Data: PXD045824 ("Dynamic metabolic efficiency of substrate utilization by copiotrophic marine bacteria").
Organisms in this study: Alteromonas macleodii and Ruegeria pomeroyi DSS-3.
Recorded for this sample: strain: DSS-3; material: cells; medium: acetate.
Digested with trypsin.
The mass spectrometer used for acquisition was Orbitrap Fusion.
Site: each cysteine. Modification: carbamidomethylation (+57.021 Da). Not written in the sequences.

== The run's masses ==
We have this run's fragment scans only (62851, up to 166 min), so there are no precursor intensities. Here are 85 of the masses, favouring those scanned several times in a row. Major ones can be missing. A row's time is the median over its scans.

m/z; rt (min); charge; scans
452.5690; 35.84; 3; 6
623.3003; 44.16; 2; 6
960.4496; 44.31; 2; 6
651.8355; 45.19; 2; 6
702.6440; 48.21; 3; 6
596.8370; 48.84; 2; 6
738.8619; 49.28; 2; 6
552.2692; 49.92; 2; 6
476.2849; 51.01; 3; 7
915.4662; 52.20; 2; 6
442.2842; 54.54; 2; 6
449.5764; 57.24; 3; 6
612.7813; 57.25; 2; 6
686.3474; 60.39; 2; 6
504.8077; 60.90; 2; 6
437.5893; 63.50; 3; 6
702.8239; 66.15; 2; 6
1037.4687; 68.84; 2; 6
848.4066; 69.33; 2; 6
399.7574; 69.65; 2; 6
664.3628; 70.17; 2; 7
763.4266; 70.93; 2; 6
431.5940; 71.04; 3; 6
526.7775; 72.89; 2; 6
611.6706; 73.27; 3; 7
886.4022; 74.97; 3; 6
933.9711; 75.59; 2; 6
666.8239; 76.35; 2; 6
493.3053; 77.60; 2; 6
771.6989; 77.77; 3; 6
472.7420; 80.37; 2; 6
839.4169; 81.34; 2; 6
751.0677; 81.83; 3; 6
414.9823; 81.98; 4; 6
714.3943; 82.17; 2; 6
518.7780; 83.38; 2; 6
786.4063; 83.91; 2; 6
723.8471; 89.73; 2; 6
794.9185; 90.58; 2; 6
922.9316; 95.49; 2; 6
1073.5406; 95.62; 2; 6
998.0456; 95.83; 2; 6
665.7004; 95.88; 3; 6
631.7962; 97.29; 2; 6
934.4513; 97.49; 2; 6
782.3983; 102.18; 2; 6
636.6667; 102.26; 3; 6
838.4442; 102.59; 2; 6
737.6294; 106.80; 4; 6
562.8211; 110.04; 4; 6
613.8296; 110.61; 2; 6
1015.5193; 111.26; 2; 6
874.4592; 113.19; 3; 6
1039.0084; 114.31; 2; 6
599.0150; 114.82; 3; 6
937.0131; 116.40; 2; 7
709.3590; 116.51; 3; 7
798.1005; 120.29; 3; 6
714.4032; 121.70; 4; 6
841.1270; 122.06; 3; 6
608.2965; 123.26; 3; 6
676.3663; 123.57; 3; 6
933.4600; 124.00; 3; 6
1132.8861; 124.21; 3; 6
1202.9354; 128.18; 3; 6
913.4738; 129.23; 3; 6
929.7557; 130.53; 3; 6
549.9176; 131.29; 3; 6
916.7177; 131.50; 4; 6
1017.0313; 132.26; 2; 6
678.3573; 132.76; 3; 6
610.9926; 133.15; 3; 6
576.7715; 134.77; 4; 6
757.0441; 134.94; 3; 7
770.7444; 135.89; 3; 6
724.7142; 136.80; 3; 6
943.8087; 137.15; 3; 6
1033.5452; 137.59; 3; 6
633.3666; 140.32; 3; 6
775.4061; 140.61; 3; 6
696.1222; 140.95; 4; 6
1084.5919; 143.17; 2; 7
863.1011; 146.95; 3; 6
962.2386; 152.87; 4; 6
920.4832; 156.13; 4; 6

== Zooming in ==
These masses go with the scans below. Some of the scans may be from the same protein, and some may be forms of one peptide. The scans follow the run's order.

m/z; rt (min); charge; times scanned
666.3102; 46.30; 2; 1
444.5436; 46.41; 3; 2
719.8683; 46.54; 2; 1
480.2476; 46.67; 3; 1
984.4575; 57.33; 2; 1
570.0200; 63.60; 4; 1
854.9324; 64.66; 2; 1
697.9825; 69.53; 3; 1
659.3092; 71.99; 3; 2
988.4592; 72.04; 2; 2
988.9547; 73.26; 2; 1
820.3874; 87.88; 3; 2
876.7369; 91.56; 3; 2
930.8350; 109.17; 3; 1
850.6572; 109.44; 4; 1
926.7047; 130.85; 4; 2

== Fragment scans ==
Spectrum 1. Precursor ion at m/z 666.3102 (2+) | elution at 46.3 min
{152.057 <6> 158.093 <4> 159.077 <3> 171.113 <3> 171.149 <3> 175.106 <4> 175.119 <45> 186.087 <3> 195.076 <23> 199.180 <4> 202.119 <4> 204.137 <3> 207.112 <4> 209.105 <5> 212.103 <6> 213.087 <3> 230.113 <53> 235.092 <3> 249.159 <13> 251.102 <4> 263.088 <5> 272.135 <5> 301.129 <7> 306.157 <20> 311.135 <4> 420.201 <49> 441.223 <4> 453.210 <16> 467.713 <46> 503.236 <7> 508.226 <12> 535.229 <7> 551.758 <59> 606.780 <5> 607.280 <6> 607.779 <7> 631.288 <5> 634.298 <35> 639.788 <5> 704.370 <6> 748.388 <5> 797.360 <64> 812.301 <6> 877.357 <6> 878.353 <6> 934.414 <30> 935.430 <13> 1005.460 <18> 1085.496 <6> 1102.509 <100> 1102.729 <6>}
Fragment ions: 158.09 is y1-17; 175.12 is y1; 202.12 is a2; 209.11 is internal-AH; 212.10 is b2-18; 213.09 is b2-17; 230.11 is b2; 272.14 is y2-17; 301.13 is internal-HY; 306.16 is internal-PAH; 420.20 is y3; 467.71 is y7^2; 503.24 is y8^2; 535.23 is y4; 551.76 is y9^2; 606.78 is y10-18^2; 607.28 is y10-17^2; 607.78 is y10-17^2 isotope; 634.30 is y5; 797.36 is y6; 934.41 is y7; 1005.46 is y8; 1102.51 is y9
Likeliest peptide: TQPAHYVDMNR
Estimated probability: 0.99

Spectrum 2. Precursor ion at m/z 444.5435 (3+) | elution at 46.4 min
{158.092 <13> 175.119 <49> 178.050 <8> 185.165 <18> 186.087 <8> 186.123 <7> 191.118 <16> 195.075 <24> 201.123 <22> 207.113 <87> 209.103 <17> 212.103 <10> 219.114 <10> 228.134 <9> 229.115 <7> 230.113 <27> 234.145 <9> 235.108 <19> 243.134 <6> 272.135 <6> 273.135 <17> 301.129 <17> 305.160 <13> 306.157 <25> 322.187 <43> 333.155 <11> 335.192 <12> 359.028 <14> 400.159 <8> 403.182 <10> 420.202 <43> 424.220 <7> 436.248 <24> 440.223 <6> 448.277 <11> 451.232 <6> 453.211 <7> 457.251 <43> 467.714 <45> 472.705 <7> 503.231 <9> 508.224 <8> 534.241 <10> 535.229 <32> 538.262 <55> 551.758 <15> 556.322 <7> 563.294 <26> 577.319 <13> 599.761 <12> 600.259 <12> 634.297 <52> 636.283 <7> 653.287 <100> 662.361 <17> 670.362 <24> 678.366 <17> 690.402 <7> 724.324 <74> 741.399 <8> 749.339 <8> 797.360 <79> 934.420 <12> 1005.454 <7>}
Same neutral mass as scan 1, at another charge and at about the same time. Recurring here: that scan's y4, y5, y6, y7, y7^2, y8, y8^2 and y9^2.
Fragment ions: 158.09 is y1-17; 175.12 is y1; 212.10 is b2-18; 230.11 is b2; 272.14 is y2-17; 306.16 is internal-PAH; 420.20 is y3; 467.71 is y7^2; 503.23 is y8^2; 535.23 is y4; 551.76 is y9^2; 634.30 is y5; 797.36 is y6; 934.42 is y7; 1005.45 is y8
Likeliest peptide: TQPAHYVDMNR
Estimated probability: 0.99

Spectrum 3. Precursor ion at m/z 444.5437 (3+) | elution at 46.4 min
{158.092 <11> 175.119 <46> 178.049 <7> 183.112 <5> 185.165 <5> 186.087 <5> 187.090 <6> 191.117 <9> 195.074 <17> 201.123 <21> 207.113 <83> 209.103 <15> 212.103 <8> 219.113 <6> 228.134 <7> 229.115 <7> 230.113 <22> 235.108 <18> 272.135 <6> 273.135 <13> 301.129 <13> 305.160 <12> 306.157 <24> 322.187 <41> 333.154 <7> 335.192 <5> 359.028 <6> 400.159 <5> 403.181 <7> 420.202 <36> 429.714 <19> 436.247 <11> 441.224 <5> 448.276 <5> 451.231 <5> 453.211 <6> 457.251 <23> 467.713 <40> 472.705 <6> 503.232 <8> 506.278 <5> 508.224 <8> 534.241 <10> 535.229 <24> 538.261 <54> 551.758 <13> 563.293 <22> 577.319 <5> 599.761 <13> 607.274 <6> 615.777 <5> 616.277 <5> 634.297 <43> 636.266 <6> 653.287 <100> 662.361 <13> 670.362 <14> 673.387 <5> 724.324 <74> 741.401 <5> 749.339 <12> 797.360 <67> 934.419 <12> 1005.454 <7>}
Same precursor as scan 2 and at about the same time. The peaks in common include scan 2's y4, y5, y6, y7, y7^2, y8, y8^2 and y9^2.
Fragment ions: 158.09 is y1-17; 175.12 is y1; 212.10 is b2-18; 230.11 is b2; 272.14 is y2-17; 306.16 is internal-PAH; 420.20 is y3; 467.71 is y7^2; 503.23 is y8^2; 535.23 is y4; 551.76 is y9^2; 607.27 is y10-17^2; 634.30 is y5; 797.36 is y6; 934.42 is y7; 1005.45 is y8
Likeliest peptide: TQPAHYVDMNR
Estimated probability: 0.99

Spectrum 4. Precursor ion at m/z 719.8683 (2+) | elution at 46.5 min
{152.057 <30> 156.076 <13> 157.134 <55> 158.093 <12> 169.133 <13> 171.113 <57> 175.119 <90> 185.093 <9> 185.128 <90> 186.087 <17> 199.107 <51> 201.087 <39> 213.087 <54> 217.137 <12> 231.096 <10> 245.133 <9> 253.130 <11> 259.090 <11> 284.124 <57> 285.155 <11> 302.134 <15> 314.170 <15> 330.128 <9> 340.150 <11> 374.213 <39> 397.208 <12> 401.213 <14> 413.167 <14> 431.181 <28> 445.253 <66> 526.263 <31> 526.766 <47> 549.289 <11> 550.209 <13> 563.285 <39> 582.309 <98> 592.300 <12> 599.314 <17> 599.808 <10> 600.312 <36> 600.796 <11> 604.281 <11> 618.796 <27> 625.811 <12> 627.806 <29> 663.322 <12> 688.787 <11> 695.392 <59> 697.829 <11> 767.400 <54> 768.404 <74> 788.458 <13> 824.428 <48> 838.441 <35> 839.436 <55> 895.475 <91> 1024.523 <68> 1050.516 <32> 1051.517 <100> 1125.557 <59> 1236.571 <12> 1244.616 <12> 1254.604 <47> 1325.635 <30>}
Fragment ions: 157.13 is a2; 158.09 is y1-17; 175.12 is y1; 185.13 is b2; 201.09 is internal-AE; 213.09 is internal-ET-18; 231.10 is internal-ET; 284.12 is internal-AET-18; 302.13 is internal-AET; 314.17 is b3; 330.13 is internal-EAE; 374.21 is y3; 397.21 is b4-18; 445.25 is y4; 563.29 is y10^2; 582.31 is y5; 618.80 is y11-18^2; 627.81 is y11^2; 663.32 is y12^2; 695.39 is y6; 824.43 is y7; 895.48 is y8; 1024.52 is y9; 1125.56 is y10; 1254.60 is y11; 1325.64 is y12
Likeliest peptide: IAETEAELHAAQR
Estimated probability: 0.99

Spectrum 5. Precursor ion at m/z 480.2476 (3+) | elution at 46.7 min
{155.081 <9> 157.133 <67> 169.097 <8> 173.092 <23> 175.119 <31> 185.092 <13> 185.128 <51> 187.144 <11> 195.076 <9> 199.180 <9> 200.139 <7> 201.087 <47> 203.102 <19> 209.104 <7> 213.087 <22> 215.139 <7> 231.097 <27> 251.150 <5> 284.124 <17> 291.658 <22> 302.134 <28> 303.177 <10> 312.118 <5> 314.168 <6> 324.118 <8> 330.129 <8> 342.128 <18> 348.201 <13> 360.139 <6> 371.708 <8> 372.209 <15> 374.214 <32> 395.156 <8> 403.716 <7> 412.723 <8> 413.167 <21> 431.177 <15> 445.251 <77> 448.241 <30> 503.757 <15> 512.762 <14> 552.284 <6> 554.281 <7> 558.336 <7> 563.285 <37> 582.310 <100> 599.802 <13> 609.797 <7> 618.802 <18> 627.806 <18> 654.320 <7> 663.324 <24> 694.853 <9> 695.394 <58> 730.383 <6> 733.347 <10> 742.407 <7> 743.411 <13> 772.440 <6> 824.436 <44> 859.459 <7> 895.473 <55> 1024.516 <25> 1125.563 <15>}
Same neutral mass as scan 4, at another charge and at about the same time. Recurring here: that scan's y6, y7, y8, y9, y10, y10^2, y11^2 and y12^2.
Fragment ions: 157.13 is a2; 173.09 is internal-AE-28; 175.12 is y1; 185.13 is b2; 201.09 is internal-AE; 203.10 is internal-ET-28; 209.10 is internal-HA; 213.09 is internal-ET-18; 231.10 is internal-ET; 251.15 is internal-LH; 284.12 is internal-AET-18; 291.66 is y5^2; 302.13 is internal-AET; 303.18 is y2; 312.12 is internal-EAE-18; 314.17 is b3; 330.13 is internal-EAE; 342.13 is internal-ETE-18; 348.20 is y6^2; 360.14 is internal-ETE; 374.21 is y3; 403.72 is y7-18^2; 412.72 is y7^2; 431.18 is internal-AETE; 445.25 is y4; 448.24 is y8^2; 503.76 is y9-18^2; 512.76 is y9^2; 554.28 is y10-18^2; 563.29 is y10^2; 582.31 is y5; 618.80 is y11-18^2; 627.81 is y11^2; 654.32 is y12-18^2; 663.32 is y12^2; 695.39 is y6; 824.44 is y7; 895.47 is y8; 1024.52 is y9; 1125.56 is y10
Likeliest peptide: IAETEAELHAAQR
Estimated probability: 0.99

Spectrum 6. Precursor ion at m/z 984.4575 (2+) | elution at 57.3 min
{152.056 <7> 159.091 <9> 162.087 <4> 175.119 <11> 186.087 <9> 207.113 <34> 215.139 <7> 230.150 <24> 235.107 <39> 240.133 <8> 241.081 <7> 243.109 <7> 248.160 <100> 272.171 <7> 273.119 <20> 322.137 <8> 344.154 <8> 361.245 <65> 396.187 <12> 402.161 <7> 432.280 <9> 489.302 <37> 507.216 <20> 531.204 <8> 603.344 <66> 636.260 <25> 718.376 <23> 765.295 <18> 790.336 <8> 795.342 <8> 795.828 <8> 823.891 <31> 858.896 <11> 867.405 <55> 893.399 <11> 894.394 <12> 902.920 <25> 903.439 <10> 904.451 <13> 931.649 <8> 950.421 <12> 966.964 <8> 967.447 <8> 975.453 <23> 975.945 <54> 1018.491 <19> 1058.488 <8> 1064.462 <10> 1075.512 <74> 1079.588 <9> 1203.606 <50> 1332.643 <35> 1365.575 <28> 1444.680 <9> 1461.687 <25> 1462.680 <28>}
Fragment ions: 159.09 is W immonium; 186.09 is internal-GQ; 207.11 is a2; 215.14 is internal-LT; 230.15 is y2-18; 235.11 is b2; 243.11 is internal-NGA; 248.16 is y2; 273.12 is internal-SGQ; 322.14 is b3; 344.15 is internal-ASGQ; 361.25 is y3; 402.16 is internal-SGQE; 432.28 is y4; 489.30 is y5; 507.22 is b5; 603.34 is y6; 636.26 is b6; 718.38 is y7; 765.30 is b7; 795.34 is b15-18^2; 795.83 is b15-17^2; 823.89 is y15^2; 858.90 is y16-17^2; 867.41 is y16^2; 893.40 is b8; 902.92 is y17^2; 904.45 is y8; 950.42 is b9; 975.45 is precursor-18^2; 975.95 is precursor-17^2; 1018.49 is y9; 1058.49 is y10-17; 1064.46 is b10; 1075.51 is y10; 1203.61 is y11; 1332.64 is y12; 1365.58 is b12; 1444.68 is y13-17; 1461.69 is y13; 1462.68 is y13 isotope
Likeliest peptide: YASGQEEKGNWDNGALTK
Estimated probability: 0.99

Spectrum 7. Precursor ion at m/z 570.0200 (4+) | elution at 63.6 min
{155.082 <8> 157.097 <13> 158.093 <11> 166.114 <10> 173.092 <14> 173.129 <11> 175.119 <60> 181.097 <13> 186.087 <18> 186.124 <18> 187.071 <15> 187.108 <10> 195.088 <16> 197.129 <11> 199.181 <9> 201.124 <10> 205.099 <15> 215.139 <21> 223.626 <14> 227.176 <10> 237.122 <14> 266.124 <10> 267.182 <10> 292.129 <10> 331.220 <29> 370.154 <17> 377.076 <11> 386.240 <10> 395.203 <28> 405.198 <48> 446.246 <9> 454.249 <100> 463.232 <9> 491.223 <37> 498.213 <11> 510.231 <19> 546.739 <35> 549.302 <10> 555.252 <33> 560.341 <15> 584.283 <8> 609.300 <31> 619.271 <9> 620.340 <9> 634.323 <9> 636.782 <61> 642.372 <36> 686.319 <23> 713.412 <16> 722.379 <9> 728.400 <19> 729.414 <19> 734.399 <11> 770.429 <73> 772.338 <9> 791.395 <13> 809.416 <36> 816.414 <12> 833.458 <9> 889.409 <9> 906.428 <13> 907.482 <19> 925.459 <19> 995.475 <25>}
Fragment ions: 158.09 is y1-17; 166.11 is y2^2; 175.12 is y1; 186.12 is b2; 223.63 is y3^2; 267.18 is b3-18; 331.22 is y2; 386.24 is b4; 405.20 is y6^2; 446.25 is y3; 491.22 is y8^2; 546.74 is y9-17^2; 549.30 is b5; 555.25 is y9^2; 620.34 is b6; 636.78 is y10^2; 686.32 is y11^2; 772.34 is y13^2; 791.40 is b8; 889.41 is b9-17; 906.43 is b9
Likeliest peptide: GKVTYANGDVYQGDFTDDRR
Estimated probability: 0.99
Probably mixed in: AAGESLVDYGR, 2+, precursor 569.28. Ions: 395.20 is y3; 510.23 is y4; 609.30 is y5; 722.38 is y6; 809.42 is y7; 995.48 is y9

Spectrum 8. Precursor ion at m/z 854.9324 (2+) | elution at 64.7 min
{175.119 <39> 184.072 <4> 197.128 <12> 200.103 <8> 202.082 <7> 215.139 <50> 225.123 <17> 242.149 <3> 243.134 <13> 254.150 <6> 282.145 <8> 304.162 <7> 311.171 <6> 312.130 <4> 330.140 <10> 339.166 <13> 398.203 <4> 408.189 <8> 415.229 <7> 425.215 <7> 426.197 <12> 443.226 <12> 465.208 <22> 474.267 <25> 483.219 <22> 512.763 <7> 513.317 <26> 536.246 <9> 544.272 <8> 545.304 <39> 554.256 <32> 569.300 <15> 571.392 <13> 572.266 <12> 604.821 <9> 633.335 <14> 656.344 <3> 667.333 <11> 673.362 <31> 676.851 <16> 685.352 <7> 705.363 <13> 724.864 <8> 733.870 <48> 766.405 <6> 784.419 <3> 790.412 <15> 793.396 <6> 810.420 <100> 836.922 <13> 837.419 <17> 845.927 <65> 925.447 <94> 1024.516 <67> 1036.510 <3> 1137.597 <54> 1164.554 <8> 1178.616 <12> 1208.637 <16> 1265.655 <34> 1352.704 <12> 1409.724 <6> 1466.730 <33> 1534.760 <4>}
Fragment ions: 175.12 is y1; 184.07 is internal-GGS-18; 200.10 is internal-QA; 202.08 is internal-GGS; 215.14 is a2; 225.12 is b2-18; 242.15 is internal-GAL; 243.13 is b2; 282.15 is b3-18; 304.16 is y2; 339.17 is b4-18; 426.20 is b5-18; 474.27 is y4; 483.22 is b6-18; 512.76 is y9^2; 544.27 is a7; 545.30 is y5; 554.26 is b7-18; 569.30 is y10^2; 572.27 is b7; 604.82 is y11^2; 633.34 is y12^2; 656.34 is y6-17; 667.33 is b8-18; 673.36 is y6; 676.85 is y13^2; 685.35 is b8; 705.36 is y14^2; 724.86 is y15-18^2; 733.87 is y15^2; 766.41 is b9-18; 784.42 is b9; 790.41 is y16^2; 793.40 is y7-17; 810.42 is y7; 845.93 is precursor-18^2; 925.45 is y8; 1024.52 is y9; 1036.51 is b11; 1137.60 is y10; 1164.55 is b12; 1208.64 is y11; 1265.66 is y12; 1352.70 is y13; 1409.72 is y14; 1466.73 is y15; 1534.76 is b16
Likeliest peptide: ELGGSGALVDHQAGLER
Estimated probability: 0.99

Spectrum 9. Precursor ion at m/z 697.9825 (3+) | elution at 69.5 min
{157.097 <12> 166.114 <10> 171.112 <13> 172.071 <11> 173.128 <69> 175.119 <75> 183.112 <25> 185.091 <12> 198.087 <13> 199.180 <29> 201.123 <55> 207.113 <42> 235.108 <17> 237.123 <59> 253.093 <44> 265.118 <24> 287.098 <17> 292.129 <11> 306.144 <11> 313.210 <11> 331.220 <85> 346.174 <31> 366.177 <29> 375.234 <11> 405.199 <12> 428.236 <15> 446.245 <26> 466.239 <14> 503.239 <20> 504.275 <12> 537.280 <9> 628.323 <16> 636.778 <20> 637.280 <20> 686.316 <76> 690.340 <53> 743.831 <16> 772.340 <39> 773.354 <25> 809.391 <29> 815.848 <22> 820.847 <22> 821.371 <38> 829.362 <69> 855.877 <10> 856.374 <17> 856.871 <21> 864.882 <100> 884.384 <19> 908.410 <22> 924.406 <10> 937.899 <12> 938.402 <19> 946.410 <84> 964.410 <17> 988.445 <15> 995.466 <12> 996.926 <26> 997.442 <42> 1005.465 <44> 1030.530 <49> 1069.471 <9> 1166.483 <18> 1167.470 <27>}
Relative to scan 7, the neutral mass is about 185.13 Da lighter. The peaks in common include that scan's y1, y2, y2^2, y3, y6^2, y10^2, y11^2 and y13^2.
Fragment ions: 166.11 is y2^2; 172.07 is internal-NG; 173.13 is a2; 175.12 is y1; 183.11 is b2-18; 201.12 is b2; 207.11 is internal-YA-28; 235.11 is internal-YA; 237.12 is internal-TY-28; 265.12 is internal-TY; 287.10 is internal-NGD; 292.13 is internal-YQ; 313.21 is y2-18; 331.22 is y2; 346.17 is b3-18; 405.20 is y6^2; 428.24 is y3-18; 446.25 is y3; 636.78 is y10^2; 637.28 is y10^2 isotope; 686.32 is y11^2; 743.83 is y12^2; 772.34 is y13^2; 809.39 is y6; 820.85 is y14-17^2; 829.36 is y14^2; 855.88 is y15-18^2; 856.37 is y15-17^2; 856.87 is y15-17^2 isotope; 864.88 is y15^2; 924.41 is y7; 937.90 is y16-17^2; 938.40 is y16-17^2 isotope; 946.41 is y16^2; 964.41 is y8-17; 996.93 is y17^2
Likeliest peptide: VTYANGDVYQGDFTDDRR
Estimated probability: 0.99

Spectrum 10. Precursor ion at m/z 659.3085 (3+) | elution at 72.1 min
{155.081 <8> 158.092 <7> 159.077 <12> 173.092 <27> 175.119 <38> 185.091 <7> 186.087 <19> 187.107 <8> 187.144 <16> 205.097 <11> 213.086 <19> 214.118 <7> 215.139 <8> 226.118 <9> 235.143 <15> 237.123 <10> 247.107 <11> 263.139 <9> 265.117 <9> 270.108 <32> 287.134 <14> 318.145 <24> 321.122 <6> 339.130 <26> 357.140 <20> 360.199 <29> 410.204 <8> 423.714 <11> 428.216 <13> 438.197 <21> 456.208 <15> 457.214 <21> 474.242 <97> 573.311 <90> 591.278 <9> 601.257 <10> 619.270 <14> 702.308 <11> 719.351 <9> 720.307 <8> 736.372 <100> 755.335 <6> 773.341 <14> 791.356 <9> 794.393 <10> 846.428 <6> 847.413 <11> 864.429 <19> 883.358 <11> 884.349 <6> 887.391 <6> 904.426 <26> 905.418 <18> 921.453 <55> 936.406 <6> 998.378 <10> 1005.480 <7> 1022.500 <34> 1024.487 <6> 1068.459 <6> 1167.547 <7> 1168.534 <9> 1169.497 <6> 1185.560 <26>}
Fragment ions: 155.08 is b2-18; 158.09 is y1-17; 159.08 is internal-TG; 173.09 is b2; 175.12 is y1; 185.09 is internal-PD-28; 186.09 is internal-GQ; 187.11 is internal-SV; 213.09 is internal-PD; 214.12 is internal-VN; 235.14 is internal-VY-28; 237.12 is internal-TY-28; 247.11 is internal-TY-18; 263.14 is internal-VY; 265.12 is internal-TY; 270.11 is internal-PDG; 287.13 is internal-TGQ; 318.15 is b3-18; 357.14 is internal-PDGS; 360.20 is y3; 456.21 is internal-PDGSV; 457.21 is y4-17; 474.24 is y4; 573.31 is y5; 619.27 is internal-PDGSVY; 719.35 is y6-17; 736.37 is y6; 773.34 is b8-18; 791.36 is b8; 847.41 is y7-17; 864.43 is y7; 904.43 is y8-17; 921.45 is y8; 936.41 is b9-18; 1005.48 is y9-17; 1022.50 is y9; 1167.55 is y10-18; 1168.53 is y10-17; 1185.56 is y10
Likeliest peptide: ATYPDGSVYTGQYVNGQR
Estimated probability: 0.99

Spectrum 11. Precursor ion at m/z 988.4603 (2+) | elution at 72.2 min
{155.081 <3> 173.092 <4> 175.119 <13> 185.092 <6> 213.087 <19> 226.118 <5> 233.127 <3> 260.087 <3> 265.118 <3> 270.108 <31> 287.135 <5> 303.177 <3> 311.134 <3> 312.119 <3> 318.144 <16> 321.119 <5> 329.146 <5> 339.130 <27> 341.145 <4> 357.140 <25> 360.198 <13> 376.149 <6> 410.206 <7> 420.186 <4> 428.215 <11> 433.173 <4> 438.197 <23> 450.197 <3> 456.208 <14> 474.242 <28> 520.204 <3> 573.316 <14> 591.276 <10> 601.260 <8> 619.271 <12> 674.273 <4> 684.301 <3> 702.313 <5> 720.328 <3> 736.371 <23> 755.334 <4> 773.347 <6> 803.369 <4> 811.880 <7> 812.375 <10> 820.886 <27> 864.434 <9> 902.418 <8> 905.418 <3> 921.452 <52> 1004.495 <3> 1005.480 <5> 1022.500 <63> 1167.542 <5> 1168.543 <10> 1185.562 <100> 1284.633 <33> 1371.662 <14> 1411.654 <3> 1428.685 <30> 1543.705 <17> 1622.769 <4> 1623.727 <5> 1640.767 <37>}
Same neutral mass as scan 10, at another charge and at about the same time. The peaks in common include that scan's y1, y3, y4, y6, y7, y8, y9 and y10.
Fragment ions: 155.08 is b2-18; 173.09 is b2; 175.12 is y1; 185.09 is internal-PD-28; 213.09 is internal-PD; 260.09 is internal-DGS; 265.12 is internal-TY; 270.11 is internal-PDG; 287.14 is internal-TGQ; 303.18 is y2; 318.14 is b3-18; 357.14 is internal-PDGS; 360.20 is y3; 376.15 is internal-YPD; 433.17 is internal-YPDG; 450.20 is internal-YTGQ; 456.21 is internal-PDGSV; 474.24 is y4; 619.27 is internal-PDGSVY; 674.27 is b7-18; 736.37 is y6; 773.35 is b8-18; 811.88 is y15-18^2; 812.38 is y15-17^2; 820.89 is y15^2; 864.43 is y7; 902.42 is y16^2; 921.45 is y8; 1004.50 is y9-18; 1005.48 is y9-17; 1022.50 is y9; 1167.54 is y10-18; 1168.54 is y10-17; 1185.56 is y10; 1284.63 is y11; 1371.66 is y12; 1411.65 is y13-17; 1428.69 is y13; 1543.71 is y14; 1623.73 is y15-17; 1640.77 is y15
Likeliest peptide: ATYPDGSVYTGQYVNGQR
Estimated probability: 0.99

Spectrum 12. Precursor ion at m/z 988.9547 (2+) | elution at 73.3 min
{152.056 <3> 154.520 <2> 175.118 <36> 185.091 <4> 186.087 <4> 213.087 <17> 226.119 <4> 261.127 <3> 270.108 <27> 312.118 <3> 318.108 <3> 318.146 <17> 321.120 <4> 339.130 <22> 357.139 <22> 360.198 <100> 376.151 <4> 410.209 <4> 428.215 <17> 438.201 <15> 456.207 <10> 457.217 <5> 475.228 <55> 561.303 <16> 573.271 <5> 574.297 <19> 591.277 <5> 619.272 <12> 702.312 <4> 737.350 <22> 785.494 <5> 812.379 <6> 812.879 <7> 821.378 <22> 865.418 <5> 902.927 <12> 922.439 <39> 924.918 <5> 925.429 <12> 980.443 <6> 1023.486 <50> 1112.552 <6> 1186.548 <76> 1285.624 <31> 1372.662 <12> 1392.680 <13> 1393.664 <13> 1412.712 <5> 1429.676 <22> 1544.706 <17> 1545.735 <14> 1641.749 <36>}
Against scan 11, this peptide measures about 0.99 Da heavier. The peaks in common include that scan's y1 and y3. Moved by the same mass: that scan's y4 to 475.23, y6 to 737.35, y7 to 865.42, y8 to 922.44, y9 to 1023.49.
Fragment ions: 175.12 is y1; 185.09 is internal-PD-28; 186.09 is internal-GQ; 213.09 is internal-PD; 270.11 is internal-PDG; 318.15 is b3-18; 357.14 is internal-PDGS; 360.20 is y3; 376.15 is internal-YPD; 456.21 is internal-PDGSV; 457.22 is y4-18; 475.23 is y4; 574.30 is y5; 619.27 is internal-PDGSVY; 737.35 is y6; 812.38 is y15-18^2; 812.88 is y15-17^2; 821.38 is y15^2; 865.42 is y7; 902.93 is y16^2; 922.44 is y8; 980.44 is precursor-17^2; 1023.49 is y9; 1186.55 is y10; 1285.62 is y11; 1372.66 is y12; 1429.68 is y13; 1544.71 is y14; 1641.75 is y15
Likeliest peptide: ATYPDGSVYTGQYVN(deam)GQR
Estimated probability: 0.99

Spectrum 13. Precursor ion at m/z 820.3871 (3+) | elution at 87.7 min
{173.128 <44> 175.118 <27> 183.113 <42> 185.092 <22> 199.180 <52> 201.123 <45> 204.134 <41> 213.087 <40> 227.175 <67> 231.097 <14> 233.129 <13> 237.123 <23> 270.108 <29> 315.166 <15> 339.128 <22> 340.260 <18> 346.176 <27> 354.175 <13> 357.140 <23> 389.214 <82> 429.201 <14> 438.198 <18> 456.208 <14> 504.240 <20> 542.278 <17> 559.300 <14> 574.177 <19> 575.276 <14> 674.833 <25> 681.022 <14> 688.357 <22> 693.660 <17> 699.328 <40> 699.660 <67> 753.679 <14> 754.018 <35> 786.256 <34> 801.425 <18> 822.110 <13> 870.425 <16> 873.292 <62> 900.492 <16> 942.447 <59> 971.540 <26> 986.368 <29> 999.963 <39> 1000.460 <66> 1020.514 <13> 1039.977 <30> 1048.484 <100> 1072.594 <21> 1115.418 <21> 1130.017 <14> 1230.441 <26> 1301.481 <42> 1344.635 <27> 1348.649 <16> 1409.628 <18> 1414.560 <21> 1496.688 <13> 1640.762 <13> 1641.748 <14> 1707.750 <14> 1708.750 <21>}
Fragment ions: 173.13 is a2; 183.11 is b2-18; 201.12 is b2; 204.13 is y2; 270.11 is internal-PDG; 315.17 is y3-17; 346.18 is b3-18; 357.14 is internal-PDGS; 389.21 is y4; 429.20 is y9-17^2; 456.21 is internal-PDGSV; 504.24 is y5; 575.28 is y6; 674.83 is y13^2; 688.36 is y7; 699.33 is y20^3; 699.66 is y20^3 isotope; 753.68 is y21^3; 754.02 is y21^3 isotope; 870.43 is y16^2; 942.45 is y18^2; 999.96 is y19^2; 1000.46 is y19^2 isotope; 1039.98 is y20-17^2; 1048.48 is y20^2; 1130.02 is y21^2; 1348.65 is y13; 1640.76 is y15
Likeliest peptide: VTYPDGSVYEGNFRADLADGQGK
Estimated probability: 0.99

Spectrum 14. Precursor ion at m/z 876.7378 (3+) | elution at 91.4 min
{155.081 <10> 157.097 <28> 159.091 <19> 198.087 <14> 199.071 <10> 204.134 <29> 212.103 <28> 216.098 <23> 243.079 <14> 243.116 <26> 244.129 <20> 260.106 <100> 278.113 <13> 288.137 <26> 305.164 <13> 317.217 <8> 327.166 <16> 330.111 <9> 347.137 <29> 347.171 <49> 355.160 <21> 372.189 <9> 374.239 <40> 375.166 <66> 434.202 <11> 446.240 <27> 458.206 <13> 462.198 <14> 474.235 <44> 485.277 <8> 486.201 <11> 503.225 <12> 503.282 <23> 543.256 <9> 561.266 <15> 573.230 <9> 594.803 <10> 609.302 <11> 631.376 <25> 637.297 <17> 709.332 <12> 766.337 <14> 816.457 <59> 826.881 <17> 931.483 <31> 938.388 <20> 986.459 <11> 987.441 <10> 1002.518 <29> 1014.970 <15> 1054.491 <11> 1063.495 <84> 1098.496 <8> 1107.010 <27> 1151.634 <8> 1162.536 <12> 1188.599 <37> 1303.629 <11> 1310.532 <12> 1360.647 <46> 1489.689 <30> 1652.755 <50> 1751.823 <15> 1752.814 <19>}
Fragment ions: 155.08 is internal-PG; 157.10 is b2; 159.09 is W immonium; 198.09 is internal-QS-18; 204.13 is y2; 212.10 is internal-PGG; 216.10 is internal-QS; 260.11 is internal-MQ; 278.11 is internal-GGY; 288.14 is b3; 317.22 is y3; 347.14 is internal-MQS; 374.24 is y4; 375.17 is internal-PGGY; 474.24 is internal-PGGYV; 486.20 is b5-17; 503.23 is b5; 503.28 is y5; 594.80 is y11^2; 631.38 is y6; 637.30 is internal-PGGYVY; 816.46 is y8; 826.88 is y15^2; 931.48 is y9; 986.46 is y18^2; 1002.52 is y10; 1014.97 is y19^2; 1054.49 is y20-18^2; 1063.50 is y20^2; 1098.50 is y21-17^2; 1107.01 is y21^2; 1162.54 is y22-17^2; 1188.60 is y11; 1303.63 is y12; 1360.65 is y13; 1489.69 is y14; 1652.76 is y15; 1751.82 is y16; 1752.81 is y16 isotope
Likeliest peptide: GVMQSPGGYVYEGDWADGQKEGLGK
Estimated probability: 0.99

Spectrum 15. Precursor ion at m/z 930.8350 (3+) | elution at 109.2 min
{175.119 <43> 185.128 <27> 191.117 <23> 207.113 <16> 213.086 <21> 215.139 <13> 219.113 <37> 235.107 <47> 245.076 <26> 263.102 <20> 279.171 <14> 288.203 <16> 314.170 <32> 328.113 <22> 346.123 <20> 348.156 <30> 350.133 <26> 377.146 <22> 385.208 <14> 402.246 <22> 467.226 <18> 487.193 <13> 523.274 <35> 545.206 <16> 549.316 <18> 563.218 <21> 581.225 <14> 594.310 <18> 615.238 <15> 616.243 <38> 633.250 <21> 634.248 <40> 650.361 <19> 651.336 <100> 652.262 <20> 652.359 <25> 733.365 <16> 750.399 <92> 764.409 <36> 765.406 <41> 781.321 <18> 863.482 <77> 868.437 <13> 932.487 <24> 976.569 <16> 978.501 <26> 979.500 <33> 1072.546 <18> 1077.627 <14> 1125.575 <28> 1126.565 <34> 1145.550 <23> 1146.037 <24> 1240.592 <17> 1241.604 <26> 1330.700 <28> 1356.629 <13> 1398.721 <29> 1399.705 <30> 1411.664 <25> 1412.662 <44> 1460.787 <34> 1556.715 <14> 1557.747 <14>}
Fragment ions: 175.12 is y1; 523.27 is y4; 594.31 is y5; 651.34 is y6; 750.40 is y7; 863.48 is y8; 976.57 is y9; 1330.70 is b12; 1460.79 is y15
Likeliest peptide: YGIENLANLDKVPASGATLIVGAPNHR
Estimated probability: 0.90
Probably mixed in: DFGGAGNDFDVNTFNLR, 2+, precursor 929.92. Ions: 263.10 is b2; 288.20 is y2; 377.15 is b4; 402.25 is y3; 549.32 is y4; 650.36 is y5; 764.41 is y6; 978.50 is y8; 1125.58 is y9; 1240.59 is y10; 1411.66 is y12

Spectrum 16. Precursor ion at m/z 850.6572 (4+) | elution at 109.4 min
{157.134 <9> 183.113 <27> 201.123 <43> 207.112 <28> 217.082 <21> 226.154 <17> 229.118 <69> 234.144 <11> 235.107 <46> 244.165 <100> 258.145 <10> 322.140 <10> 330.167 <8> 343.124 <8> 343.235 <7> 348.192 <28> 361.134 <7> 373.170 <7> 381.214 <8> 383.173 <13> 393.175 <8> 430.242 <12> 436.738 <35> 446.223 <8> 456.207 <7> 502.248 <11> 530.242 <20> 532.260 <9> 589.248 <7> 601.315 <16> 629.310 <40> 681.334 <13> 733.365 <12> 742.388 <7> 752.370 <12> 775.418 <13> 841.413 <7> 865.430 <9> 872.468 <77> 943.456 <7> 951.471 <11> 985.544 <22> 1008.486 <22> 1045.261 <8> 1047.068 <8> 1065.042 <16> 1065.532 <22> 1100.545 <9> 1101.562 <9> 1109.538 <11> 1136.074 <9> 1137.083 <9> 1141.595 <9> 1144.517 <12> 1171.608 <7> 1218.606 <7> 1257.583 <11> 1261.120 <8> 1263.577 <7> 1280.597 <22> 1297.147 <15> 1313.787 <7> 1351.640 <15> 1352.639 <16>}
Fragment ions: -
Likeliest peptide: no peptide assigned
Part of the spectrum fits: SFLAGNTGAQAGGWFSK, 2+, precursor 849.91. Ions: 234.14 is y2; 235.11 is b2; 348.19 is b3; 381.21 is y3; 681.33 is y6; 752.37 is y7; 951.47 is y9; 1008.49 is y10; 1109.54 is y11; 1280.60 is y13; 1351.64 is y14

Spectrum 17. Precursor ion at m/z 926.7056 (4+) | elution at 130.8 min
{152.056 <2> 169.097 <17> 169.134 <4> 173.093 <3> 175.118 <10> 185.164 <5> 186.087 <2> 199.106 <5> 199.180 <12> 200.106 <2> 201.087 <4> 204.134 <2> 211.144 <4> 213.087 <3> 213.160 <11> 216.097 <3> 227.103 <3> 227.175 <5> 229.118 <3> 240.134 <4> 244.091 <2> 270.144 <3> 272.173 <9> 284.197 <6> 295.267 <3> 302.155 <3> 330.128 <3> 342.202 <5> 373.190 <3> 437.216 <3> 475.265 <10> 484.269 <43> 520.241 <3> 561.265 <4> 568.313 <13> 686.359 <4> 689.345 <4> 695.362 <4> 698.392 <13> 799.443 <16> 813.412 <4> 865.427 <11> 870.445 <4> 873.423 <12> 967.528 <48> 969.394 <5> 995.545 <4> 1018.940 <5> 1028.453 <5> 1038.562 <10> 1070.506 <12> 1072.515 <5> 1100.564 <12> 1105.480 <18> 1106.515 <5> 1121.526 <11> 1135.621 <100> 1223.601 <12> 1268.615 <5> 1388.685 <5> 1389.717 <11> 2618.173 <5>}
Fragment ions: -
Likeliest peptide: unassigned

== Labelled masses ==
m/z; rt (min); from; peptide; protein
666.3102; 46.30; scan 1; TQPAHYVDMNR; L-ornithine N(alpha)-acyltransferase (Q5LRZ0)
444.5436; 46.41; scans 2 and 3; TQPAHYVDMNR; L-ornithine N(alpha)-acyltransferase (Q5LRZ0)
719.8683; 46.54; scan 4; IAETEAELHAAQR; L-ornithine N(alpha)-acyltransferase (Q5LRZ0)
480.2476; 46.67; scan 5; IAETEAELHAAQR; L-ornithine N(alpha)-acyltransferase (Q5LRZ0)
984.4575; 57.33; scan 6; YASGQEEKGNWDNGALTK; MORN repeat protein (Q5LWB7)
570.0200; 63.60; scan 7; GKVTYANGDVYQGDFTDDRR; MORN repeat protein (Q5LWB7)
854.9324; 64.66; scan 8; ELGGSGALVDHQAGLER; L-ornithine N(alpha)-acyltransferase (Q5LRZ0)
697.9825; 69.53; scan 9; VTYANGDVYQGDFTDDRR; MORN repeat protein (Q5LWB7)
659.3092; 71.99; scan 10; ATYPDGSVYTGQYVNGQR; MORN repeat protein (Q5LWB7)
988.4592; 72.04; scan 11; ATYPDGSVYTGQYVNGQR; MORN repeat protein (Q5LWB7)
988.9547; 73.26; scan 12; ATYPDGSVYTGQYVN(deam)GQR; MORN repeat protein (Q5LWB7)
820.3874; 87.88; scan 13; VTYPDGSVYEGNFRADLADGQGK; MORN repeat protein (Q5LWB7)
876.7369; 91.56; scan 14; GVMQSPGGYVYEGDWADGQKEGLGK; MORN repeat protein (Q5LWB7)
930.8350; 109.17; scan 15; YGIENLANLDKVPASGATLIVGAPNHR; Cyclase family protein (Q5LVE1)
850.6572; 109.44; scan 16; unlabelled; -
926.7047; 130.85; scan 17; unlabelled; -

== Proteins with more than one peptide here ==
- Scans 1, 2, 3, 4, 5 and 8: 3 peptides of L-ornithine N(alpha)-acyltransferase (SPO1980, Q5LRZ0). These scans cover residues 12-24, 33-49 and 177-187 of its 251 residues.
- Scans 6, 7, 9, 10, 11, 12, 13 and 14: 6 peptides of MORN repeat protein (SPO0425, Q5LWB7). These scans cover residues 143-167, 235-254, 283-305, 375-392 and 446-463 of its 470 residues.